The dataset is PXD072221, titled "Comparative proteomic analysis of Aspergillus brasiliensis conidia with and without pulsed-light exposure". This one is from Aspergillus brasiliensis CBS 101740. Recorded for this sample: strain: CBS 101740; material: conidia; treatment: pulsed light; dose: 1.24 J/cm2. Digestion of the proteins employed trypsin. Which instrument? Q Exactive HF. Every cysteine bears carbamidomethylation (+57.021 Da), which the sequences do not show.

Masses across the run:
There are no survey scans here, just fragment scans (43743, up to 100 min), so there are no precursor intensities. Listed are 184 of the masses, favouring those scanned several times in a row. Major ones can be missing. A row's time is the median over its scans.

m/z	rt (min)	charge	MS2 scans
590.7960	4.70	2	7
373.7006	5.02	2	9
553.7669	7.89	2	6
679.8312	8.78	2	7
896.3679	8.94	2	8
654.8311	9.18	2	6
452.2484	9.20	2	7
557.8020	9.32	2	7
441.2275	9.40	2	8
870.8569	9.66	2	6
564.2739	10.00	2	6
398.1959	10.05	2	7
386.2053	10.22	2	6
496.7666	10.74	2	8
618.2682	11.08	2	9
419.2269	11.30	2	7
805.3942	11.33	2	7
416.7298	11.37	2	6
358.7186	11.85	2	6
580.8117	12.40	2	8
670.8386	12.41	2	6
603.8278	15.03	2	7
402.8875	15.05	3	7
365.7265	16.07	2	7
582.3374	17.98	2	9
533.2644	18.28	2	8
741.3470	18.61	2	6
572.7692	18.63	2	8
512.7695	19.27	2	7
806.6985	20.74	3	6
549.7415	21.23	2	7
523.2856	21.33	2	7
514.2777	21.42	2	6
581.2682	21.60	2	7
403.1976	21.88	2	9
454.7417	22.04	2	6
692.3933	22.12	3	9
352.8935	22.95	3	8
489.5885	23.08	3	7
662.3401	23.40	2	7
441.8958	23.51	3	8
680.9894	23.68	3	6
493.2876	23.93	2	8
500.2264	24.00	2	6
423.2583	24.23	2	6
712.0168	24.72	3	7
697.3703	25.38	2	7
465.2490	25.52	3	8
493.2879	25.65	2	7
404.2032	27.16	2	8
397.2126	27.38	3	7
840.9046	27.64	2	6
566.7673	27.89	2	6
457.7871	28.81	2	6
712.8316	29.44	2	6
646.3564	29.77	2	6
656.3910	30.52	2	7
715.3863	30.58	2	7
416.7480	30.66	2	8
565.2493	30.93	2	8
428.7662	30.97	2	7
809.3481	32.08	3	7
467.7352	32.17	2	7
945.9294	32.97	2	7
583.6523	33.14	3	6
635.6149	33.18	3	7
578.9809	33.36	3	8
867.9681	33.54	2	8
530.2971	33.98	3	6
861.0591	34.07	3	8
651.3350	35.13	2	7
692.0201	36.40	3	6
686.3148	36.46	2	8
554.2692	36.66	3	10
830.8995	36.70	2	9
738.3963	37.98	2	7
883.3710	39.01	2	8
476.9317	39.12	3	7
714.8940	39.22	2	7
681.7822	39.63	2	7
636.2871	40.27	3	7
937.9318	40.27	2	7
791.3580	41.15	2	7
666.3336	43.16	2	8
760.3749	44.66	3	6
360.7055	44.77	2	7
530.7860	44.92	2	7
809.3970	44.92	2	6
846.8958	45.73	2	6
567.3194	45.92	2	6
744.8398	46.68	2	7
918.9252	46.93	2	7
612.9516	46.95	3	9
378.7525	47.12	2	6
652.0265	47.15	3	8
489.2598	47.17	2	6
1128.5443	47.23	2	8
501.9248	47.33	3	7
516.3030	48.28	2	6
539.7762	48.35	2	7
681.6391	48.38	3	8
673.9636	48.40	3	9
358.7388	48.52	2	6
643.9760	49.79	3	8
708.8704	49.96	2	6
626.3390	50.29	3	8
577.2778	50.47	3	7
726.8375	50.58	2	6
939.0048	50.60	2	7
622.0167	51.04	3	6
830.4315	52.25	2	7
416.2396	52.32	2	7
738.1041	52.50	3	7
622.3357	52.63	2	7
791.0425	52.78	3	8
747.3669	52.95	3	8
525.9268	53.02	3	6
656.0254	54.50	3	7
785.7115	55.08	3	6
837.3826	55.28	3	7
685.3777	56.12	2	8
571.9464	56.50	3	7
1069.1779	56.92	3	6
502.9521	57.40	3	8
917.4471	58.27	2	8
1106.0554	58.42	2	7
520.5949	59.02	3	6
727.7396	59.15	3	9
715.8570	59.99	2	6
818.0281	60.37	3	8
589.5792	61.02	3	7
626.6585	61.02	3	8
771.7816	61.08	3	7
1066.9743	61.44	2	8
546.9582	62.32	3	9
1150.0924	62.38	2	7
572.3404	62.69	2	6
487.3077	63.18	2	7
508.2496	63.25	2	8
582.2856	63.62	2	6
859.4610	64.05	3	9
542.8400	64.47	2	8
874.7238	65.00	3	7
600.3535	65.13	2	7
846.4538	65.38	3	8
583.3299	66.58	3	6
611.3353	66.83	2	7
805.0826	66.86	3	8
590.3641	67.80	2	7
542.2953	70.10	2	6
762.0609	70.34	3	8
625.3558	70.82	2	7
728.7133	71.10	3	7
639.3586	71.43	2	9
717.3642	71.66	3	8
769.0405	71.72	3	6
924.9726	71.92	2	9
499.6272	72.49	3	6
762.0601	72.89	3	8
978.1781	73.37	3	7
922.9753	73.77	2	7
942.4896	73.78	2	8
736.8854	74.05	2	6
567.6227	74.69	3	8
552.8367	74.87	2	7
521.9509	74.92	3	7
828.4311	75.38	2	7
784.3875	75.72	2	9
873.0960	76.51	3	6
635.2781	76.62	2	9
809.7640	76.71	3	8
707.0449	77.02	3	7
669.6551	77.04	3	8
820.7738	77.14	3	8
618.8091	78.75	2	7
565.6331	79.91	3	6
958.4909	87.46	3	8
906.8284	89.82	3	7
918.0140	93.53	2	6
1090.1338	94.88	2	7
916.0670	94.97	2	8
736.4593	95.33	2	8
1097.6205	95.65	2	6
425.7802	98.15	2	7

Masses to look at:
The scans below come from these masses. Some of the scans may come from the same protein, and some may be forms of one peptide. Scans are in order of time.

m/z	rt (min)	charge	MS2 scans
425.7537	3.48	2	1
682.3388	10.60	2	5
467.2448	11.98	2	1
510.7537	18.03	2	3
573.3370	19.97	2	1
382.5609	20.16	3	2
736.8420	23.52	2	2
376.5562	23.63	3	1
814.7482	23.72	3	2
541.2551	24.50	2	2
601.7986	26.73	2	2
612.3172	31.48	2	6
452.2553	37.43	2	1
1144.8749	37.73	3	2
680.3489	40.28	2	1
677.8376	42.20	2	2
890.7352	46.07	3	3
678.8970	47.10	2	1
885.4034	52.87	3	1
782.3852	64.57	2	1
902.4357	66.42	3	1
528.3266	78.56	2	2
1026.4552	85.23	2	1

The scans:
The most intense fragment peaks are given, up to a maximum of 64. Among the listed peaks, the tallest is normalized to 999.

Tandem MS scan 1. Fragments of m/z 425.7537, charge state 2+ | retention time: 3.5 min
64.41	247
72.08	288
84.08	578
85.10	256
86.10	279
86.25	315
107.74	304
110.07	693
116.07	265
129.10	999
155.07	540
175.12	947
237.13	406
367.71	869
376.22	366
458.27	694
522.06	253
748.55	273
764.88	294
Best match: VHRPSVR (75%)
From: Enoyl reductase (ER) domain-containing protein (ASPBRDRAFT_45465, A0A1L9UES5), if the peptide is right
Peaks accounted for:
72.08,V immonium
110.07,H immonium
175.12,y1
237.13,b2
367.71,y6-NH3(2+)
376.22,y6(2+)
458.27,y4

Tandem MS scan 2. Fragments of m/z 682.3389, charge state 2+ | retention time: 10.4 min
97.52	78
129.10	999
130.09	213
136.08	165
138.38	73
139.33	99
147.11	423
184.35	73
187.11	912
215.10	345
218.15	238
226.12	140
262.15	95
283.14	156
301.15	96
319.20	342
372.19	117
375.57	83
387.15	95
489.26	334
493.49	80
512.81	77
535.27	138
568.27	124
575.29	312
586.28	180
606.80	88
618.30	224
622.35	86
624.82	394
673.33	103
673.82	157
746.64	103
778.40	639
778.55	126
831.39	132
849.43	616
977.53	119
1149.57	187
Best match: DVGDKAGSVTDTAK (99%)
From: Uncharacterized protein (ASPBRDRAFT_191808, A0A1L9UV60)
Peaks accounted for:
129.10,y1-H2O
130.09,y1-NH3
147.11,y1
187.11,a2
215.10,b2
218.15,y2
301.15,int. GDK
319.20,y3
372.19,int. GDKA
387.15,b4
489.26,y10(2+)
535.27,y5
568.27,b6-H2O
575.29,y12(2+)
586.28,b6
624.82,y13(2+)
673.33,parent-H2O(2+)
673.82,parent-NH3(2+)
778.40,y8
849.43,y9
977.53,y10
1149.57,y12

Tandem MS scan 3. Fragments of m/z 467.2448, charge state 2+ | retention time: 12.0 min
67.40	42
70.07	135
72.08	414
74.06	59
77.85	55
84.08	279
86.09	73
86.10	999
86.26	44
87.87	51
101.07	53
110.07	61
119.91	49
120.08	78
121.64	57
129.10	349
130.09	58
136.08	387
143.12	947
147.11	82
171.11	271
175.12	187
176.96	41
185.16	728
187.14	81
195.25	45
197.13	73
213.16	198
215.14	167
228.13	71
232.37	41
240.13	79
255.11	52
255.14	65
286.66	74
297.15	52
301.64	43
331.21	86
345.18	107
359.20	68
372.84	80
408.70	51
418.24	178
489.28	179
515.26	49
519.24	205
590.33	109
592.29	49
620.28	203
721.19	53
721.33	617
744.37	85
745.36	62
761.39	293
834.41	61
Best match: VLTTCSPR (99%)
From: Enoyl reductase (ER) domain-containing protein (ASPBRDRAFT_45465, A0A1L9UES5)
Peaks accounted for:
70.07,P immonium
72.08,V immonium
74.06,T immonium
86.10,L/I immonium
175.12,y1
185.16,a2
187.14,int. LT-CO
197.13,int. LT-H2O
213.16,b2
215.14,int. LT
255.14,y2-NH3
301.64,y5-H2O(2+)
359.20,y3
408.70,y7-H2O(2+)
519.24,y4
620.28,y5
721.33,y6
834.41,y7
Probably co-isolated: GLGNTASGVR/2 at m/z 466.25, with b2 171.11, b3 228.13, y3 331.21, y4 418.24, y5 489.28, y6 590.33, y8 761.39

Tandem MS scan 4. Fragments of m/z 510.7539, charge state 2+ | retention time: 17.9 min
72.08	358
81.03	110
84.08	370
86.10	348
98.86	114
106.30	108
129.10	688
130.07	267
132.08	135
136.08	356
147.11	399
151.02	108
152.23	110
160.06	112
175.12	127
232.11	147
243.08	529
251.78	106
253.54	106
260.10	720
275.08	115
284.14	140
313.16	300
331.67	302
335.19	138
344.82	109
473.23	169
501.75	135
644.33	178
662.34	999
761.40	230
Best match: no peptide assigned

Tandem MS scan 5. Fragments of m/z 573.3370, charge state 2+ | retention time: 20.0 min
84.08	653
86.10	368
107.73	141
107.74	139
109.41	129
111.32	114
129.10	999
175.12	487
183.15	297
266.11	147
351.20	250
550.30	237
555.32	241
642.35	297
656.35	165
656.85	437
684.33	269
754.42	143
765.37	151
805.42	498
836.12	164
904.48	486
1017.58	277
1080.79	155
Best match: KIVYSPPVSR (99%)
From: quinol--cytochrome-c reductase (ASPBRDRAFT_40102, A0A1L9UTA2)
Peaks accounted for:
84.08,K-NH3 immonium
86.10,L/I immonium
175.12,y1
555.32,y5
642.35,y6
805.42,y7
904.48,y8
1017.58,y9

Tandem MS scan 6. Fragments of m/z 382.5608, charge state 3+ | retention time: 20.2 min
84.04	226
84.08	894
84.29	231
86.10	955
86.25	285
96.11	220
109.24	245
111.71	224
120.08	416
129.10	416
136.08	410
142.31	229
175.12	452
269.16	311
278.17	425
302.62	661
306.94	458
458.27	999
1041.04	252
Best match: KIVYSPPVSR (90%)
From: quinol--cytochrome-c reductase (ASPBRDRAFT_40102, A0A1L9UTA2)
Peaks accounted for:
84.08,K-NH3 immonium
86.10,L/I immonium
136.08,Y immonium
175.12,y1
269.16,y5-H2O(2+)
278.17,y5(2+)
458.27,y4

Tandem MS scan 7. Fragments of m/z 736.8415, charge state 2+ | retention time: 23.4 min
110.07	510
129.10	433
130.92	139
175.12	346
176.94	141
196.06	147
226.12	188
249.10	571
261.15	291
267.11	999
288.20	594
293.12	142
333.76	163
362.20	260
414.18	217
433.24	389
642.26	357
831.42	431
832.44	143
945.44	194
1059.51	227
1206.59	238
Best match: (+42.01)-SHFNNPDSVATNK (99%)
From: Uncharacterized protein (ASPBRDRAFT_452865, A0A1L9US92)
Peaks accounted for:
110.07,H immonium
129.10,y1-H2O
249.10,b2-H2O
261.15,y2
267.11,b2
362.20,y3
414.18,b3
433.24,y4
642.26,b5
831.42,y8
1059.51,y10
1206.59,y11

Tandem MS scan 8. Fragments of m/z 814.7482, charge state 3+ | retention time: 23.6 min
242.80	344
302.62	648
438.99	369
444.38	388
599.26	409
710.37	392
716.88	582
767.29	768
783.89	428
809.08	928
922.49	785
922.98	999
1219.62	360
Best match: QGEFHPSVKPTGPLEQGGHQVGR (60%)
From: Uncharacterized protein (ASPBRDRAFT_452865, A0A1L9US92), if the peptide is right
Peaks accounted for:
599.26,b5
710.37,y7
716.88,y14(2+)
809.08,parent-NH3(3+)
922.49,y18(2+)
922.98,y18(2+) iso1

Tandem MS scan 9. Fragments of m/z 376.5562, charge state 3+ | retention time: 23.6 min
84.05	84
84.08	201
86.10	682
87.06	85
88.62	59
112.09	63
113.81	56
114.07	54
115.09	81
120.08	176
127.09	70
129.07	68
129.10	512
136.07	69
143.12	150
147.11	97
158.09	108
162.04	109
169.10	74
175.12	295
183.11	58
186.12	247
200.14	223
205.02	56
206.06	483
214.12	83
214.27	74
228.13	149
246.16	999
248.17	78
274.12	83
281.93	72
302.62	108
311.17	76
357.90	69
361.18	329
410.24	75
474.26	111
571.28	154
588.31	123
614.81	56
Best match: AKVQLNLDAR (99%)
From: Uncharacterized protein (ASPBRDRAFT_191808, A0A1L9UV60)
Peaks accounted for:
84.05,Q-NH3 immonium
84.08,K-NH3 immonium
86.10,L/I immonium
87.06,N immonium
112.09,R-NH3 immonium
158.09,y1-NH3
175.12,y1
183.11,b2-NH3
200.14,b2
228.13,int. VQ
246.16,y2
361.18,y3
410.24,b4-NH3
474.26,y4
571.28,y5-NH3
588.31,y5

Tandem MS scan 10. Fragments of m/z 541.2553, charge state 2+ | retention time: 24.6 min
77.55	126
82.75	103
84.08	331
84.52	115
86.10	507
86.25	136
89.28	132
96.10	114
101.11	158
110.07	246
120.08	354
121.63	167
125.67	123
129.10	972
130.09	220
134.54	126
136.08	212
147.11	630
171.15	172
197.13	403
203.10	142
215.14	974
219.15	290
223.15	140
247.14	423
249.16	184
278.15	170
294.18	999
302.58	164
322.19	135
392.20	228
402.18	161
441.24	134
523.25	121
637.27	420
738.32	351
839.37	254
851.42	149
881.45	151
Best match: EITTGGMNMK (99%)
From: Uncharacterized protein (ASPBRDRAFT_191808, A0A1L9UV60)
Peaks accounted for:
84.08,K-NH3 immonium
86.10,L/I immonium
101.11,K immonium
129.10,y1-H2O
130.09,y1-NH3
147.11,y1
215.14,a2
278.15,y2
392.20,y3
637.27,y6
738.32,y7
839.37,y8

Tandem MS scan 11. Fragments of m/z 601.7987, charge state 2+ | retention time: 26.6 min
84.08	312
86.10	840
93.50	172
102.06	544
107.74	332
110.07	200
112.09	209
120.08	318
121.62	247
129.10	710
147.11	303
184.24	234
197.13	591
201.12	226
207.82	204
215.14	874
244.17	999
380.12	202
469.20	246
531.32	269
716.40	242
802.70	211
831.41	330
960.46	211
Best match: ELEDANSSLPK (99%)
From: Diphosphomevalonate decarboxylase (ASPBRDRAFT_126926, A0A1L9UI63)
Peaks accounted for:
84.08,K-NH3 immonium
86.10,L/I immonium
102.06,a1
129.10,y1-H2O
147.11,y1
201.12,int. SL
215.14,a2
244.17,y2
469.20,b4-H2O
531.32,y5
716.40,y7
831.41,y8
960.46,y9

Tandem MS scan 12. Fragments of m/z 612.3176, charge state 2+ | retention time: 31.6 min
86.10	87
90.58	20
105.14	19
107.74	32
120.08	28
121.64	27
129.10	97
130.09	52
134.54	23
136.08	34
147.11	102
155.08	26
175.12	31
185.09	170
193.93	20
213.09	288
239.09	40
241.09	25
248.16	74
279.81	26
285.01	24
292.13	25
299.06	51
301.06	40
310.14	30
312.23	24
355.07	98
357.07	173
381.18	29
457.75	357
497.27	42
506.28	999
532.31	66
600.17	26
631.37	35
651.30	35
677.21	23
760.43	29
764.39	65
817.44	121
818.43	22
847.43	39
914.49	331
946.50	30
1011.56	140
Best match: PDPPGEVGNLTK (99%)
From: Uncharacterized protein (ASPBRDRAFT_191808, A0A1L9UV60)
Peaks accounted for:
86.10,L/I immonium
129.10,y1-H2O
130.09,y1-NH3
147.11,y1
155.08,int. PG
185.09,a2
213.09,b2
248.16,y2
292.13,b3-H2O
310.14,b3
381.18,int. PPGE
457.75,y9(2+)
497.27,y10-H2O(2+)
506.28,y10(2+)
532.31,y5
631.37,y6
817.44,y8
914.49,y9

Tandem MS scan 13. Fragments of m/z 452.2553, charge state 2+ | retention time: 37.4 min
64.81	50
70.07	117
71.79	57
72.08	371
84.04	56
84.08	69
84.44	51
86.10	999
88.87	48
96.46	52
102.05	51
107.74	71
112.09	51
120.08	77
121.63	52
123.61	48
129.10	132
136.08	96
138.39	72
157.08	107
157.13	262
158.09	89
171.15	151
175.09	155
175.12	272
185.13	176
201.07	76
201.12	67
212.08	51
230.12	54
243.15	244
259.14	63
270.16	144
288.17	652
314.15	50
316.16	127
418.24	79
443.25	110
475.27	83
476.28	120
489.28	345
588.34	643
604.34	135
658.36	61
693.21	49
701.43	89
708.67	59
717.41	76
Best match: no reliable match

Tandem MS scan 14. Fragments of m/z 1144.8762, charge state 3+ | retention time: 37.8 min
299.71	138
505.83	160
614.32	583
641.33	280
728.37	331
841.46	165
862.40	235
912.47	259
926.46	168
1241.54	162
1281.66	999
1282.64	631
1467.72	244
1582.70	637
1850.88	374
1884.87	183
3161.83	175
Best match: AETHPPGTAPASSSYQPNATGEPGSQALNPNVER (60%)
From: Uncharacterized protein (ASPBRDRAFT_452865, A0A1L9US92), if the peptide is right
Peaks accounted for:
614.32,y5
641.33,y12(2+)
728.37,y6
841.46,y7
862.40,b9
912.47,y8
1281.66,y12
1467.72,y14
1582.70,b16
1850.88,y18

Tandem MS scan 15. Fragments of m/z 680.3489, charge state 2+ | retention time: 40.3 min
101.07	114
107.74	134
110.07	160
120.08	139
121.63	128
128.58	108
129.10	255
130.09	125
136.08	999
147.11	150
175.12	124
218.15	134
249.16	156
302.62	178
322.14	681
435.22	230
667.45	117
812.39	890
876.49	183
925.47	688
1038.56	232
Best match: SAYIISAQTYSR (90%)
From: Adenylosuccinate lyase (ASPBRDRAFT_406223, A0A1L9UXE2)
Peaks accounted for:
101.07,Q immonium
136.08,Y immonium
175.12,y1
322.14,b3
435.22,b4
812.39,y7
925.47,y8
1038.56,y9

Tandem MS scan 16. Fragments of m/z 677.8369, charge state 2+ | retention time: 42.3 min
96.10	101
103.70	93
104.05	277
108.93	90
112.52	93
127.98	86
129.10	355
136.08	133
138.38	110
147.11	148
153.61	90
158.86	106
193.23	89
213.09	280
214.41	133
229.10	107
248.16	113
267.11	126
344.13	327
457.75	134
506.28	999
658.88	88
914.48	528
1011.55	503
Compared with scan 12, this peptide measures about 131.04 Da heavier. The peaks in common include scan 12's y1, y2, y9(2+) and y10(2+). Moved by the same mass: scan 12's b2 to 344.13 (b3 here).
Best match: MPDPPGEVGNLTK (90%)
From: Uncharacterized protein (ASPBRDRAFT_191808, A0A1L9UV60)
Peaks accounted for:
104.05,M immonium
129.10,y1-H2O
147.11,y1
213.09,int. PD
229.10,b2
248.16,y2
344.13,b3
457.75,y9(2+)
506.28,y10(2+)
1011.55,y10

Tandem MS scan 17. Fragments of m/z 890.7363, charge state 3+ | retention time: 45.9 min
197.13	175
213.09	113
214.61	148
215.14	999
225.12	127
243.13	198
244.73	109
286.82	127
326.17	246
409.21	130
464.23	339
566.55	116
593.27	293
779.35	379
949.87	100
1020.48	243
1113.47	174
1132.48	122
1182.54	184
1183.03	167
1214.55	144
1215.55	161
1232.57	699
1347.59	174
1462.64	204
Best match: EITTGGM(+15.99)NM(+15.99)KIDDPDLQWETSEK (90%)
From: Uncharacterized protein (ASPBRDRAFT_191808, A0A1L9UV60)
Peaks accounted for:
213.09,int. DP
215.14,a2
225.12,b2-H2O
243.13,b2
326.17,b3-H2O
464.23,y4
593.27,y5
779.35,y6
1020.48,y8
1113.47,y19(2+)
1214.55,y21(2+)
1215.55,y10-NH3
1232.57,y10
1347.59,y11
1462.64,y12

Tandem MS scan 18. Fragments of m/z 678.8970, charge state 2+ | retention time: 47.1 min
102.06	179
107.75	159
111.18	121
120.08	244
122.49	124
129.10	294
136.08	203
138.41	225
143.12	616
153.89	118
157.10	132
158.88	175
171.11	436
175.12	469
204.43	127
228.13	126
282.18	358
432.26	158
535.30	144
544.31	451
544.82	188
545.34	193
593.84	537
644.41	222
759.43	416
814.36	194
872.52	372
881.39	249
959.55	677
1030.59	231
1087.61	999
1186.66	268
Best match: GIVGASLDVIKER (99%)
From: Large ribosomal subunit protein eL24-related N-terminal domain-containing protein (ASPBRDRAFT_56740, A0A1L9UEA9)
Peaks accounted for:
102.06,E immonium
129.10,int. VG-CO
143.12,a2
157.10,int. VG
171.11,b2
175.12,y1
228.13,int. VGA
432.26,y3
535.30,y10-H2O(2+)
544.31,y10(2+)
545.34,y4
593.84,y11(2+)
644.41,y5
759.43,y6
872.52,y7
959.55,y8
1030.59,y9
1087.61,y10

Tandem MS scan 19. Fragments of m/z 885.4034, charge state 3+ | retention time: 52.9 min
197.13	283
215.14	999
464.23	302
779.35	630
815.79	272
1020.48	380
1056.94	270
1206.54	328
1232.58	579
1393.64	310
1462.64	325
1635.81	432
Best match: EITTGGM(+15.99)NMKIDDPDLQWETSEK (30%); alternatively EITTGGMNM(+15.99)KIDDPDLQWETSEK (30%)
From: Uncharacterized protein (ASPBRDRAFT_191808, A0A1L9UV60), if the peptide is right
Peaks accounted for, taking the likeliest candidate:
215.14,a2
464.23,y4
779.35,y6
1206.54,y21(2+)
1232.58,y10
1462.64,y12

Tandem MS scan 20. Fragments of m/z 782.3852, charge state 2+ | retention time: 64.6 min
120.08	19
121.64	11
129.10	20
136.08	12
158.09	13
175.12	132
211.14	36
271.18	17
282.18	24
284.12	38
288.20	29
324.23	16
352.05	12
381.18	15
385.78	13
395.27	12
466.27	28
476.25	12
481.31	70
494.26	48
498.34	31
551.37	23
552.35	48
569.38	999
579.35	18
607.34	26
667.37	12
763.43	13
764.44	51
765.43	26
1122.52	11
Best match: LPASPARQSHNDDR (75%)
From: Cytochrome P450 alkane hydroxylase (ASPBRDRAFT_70934, A0A1L9V0S3), if the peptide is right
Peaks accounted for:
158.09,y1-NH3
175.12,y1
211.14,b2
282.18,b3
466.27,b5

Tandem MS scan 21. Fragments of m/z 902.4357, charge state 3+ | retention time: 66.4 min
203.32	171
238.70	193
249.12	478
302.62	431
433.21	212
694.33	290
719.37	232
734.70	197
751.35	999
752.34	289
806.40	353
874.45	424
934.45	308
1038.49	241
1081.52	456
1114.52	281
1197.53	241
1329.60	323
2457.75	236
Best match: AEWGTLHFTAPADVQFQSGEASTVR (60%)
From: Glutaminase (ASPBRDRAFT_144716, A0A1L9UWQ1), if the peptide is right
Peaks accounted for:
719.37,y7
806.40,y8
934.45,y9
1081.52,y10
1114.52,b10
Probably co-isolated: GGGGSFGYSYGGGSGGGFSASSLGGGFGGGSR/3 at m/z 902.39, with y5 433.21, y8 694.33, y9 751.35, y12 1038.49

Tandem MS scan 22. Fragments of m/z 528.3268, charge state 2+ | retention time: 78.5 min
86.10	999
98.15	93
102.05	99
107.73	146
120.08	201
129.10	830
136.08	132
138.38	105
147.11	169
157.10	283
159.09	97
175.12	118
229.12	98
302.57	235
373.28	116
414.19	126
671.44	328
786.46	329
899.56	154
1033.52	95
Best match: GVLDGLQLLK (99%)
From: Enoyl reductase (ER) domain-containing protein (ASPBRDRAFT_45465, A0A1L9UES5)
Peaks accounted for:
86.10,L/I immonium
129.10,a2
147.11,y1
157.10,b2
229.12,int. LD
373.28,y3
414.19,int. DGLQ
671.44,y6
786.46,y7
899.56,y8

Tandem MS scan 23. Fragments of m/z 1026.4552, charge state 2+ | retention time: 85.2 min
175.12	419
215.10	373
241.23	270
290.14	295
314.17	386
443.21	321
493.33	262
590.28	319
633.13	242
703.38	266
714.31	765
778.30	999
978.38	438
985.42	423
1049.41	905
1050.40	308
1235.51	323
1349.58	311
Best match: DVVEFLNWAAEPEM(+15.99)DDR (99%)
From: quinol--cytochrome-c reductase (ASPBRDRAFT_40102, A0A1L9UTA2)
Peaks accounted for:
175.12,y1
215.10,b2
290.14,y2
314.17,b3
443.21,b4
590.28,b5
703.38,b6
714.31,y6-CH4SO
778.30,y6
978.38,y8
985.42,y9-CH4SO
1049.41,y9
1235.51,y10

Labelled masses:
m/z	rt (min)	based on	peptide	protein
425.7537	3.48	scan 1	VHRPSVR (uncertain)	Enoyl reductase (ER) domain-containing protein (A0A1L9UES5), if the peptide is right
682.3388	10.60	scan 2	DVGDKAGSVTDTAK	Uncharacterized protein (A0A1L9UV60)
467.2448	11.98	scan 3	VLTTCSPR	Enoyl reductase (ER) domain-containing protein (A0A1L9UES5)
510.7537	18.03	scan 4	unassigned	-
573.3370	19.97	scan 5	KIVYSPPVSR	quinol--cytochrome-c reductase (A0A1L9UTA2)
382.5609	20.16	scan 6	KIVYSPPVSR	quinol--cytochrome-c reductase (A0A1L9UTA2)
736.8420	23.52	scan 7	(+42.01)-SHFNNPDSVATNK	Uncharacterized protein (A0A1L9US92)
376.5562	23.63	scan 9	AKVQLNLDAR	Uncharacterized protein (A0A1L9UV60)
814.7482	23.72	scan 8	QGEFHPSVKPTGPLEQGGHQVGR (uncertain)	Uncharacterized protein (A0A1L9US92), if the peptide is right
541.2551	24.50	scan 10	EITTGGMNMK	Uncharacterized protein (A0A1L9UV60)
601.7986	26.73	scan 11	ELEDANSSLPK	Diphosphomevalonate decarboxylase (A0A1L9UI63)
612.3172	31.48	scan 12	PDPPGEVGNLTK	Uncharacterized protein (A0A1L9UV60)
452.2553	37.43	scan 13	unassigned	-
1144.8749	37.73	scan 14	AETHPPGTAPASSSYQPNATGEPGSQALNPNVER (uncertain)	Uncharacterized protein (A0A1L9US92), if the peptide is right
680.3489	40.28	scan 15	SAYIISAQTYSR	Adenylosuccinate lyase (A0A1L9UXE2)
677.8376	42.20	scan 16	MPDPPGEVGNLTK	Uncharacterized protein (A0A1L9UV60)
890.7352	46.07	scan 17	EITTGGM(+15.99)NM(+15.99)KIDDPDLQWETSEK	Uncharacterized protein (A0A1L9UV60)
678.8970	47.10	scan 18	GIVGASLDVIKER	Large ribosomal subunit protein eL24-related N-terminal domain-containing protein (A0A1L9UEA9)
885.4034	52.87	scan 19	EITTGGM(+15.99)NMKIDDPDLQWETSEK (only a guess)	Uncharacterized protein (A0A1L9UV60), if the peptide is right
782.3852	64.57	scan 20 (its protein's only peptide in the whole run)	LPASPARQSHNDDR (uncertain)	Cytochrome P450 alkane hydroxylase (A0A1L9V0S3), if the peptide is right (rests on one peptide)
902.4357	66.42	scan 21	AEWGTLHFTAPADVQFQSGEASTVR (uncertain)	Glutaminase (A0A1L9UWQ1), if the peptide is right
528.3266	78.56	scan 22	GVLDGLQLLK	Enoyl reductase (ER) domain-containing protein (A0A1L9UES5)
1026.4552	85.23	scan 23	DVVEFLNWAAEPEM(+15.99)DDR	quinol--cytochrome-c reductase (A0A1L9UTA2)

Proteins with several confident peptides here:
- Scans 2, 9, 10, 12, 16 and 17: 6 peptides of Uncharacterized protein (ASPBRDRAFT_191808, A0A1L9UV60). These scans cover residues 99-111, 123-159 and 173-182 of its 192 residues. Scan 19 may belong here too.
- Scans 3 and 22: 2 peptides of Enoyl reductase (ER) domain-containing protein (ASPBRDRAFT_45465, A0A1L9UES5). These scans cover residues 181-188 and 323-332 of its 349 residues. Scan 1 may belong here too.
- Scans 5, 6 and 23: 2 peptides of quinol--cytochrome-c reductase (ASPBRDRAFT_40102, A0A1L9UTA2). These scans cover residues 132-148 and 181-190 of its 191 residues.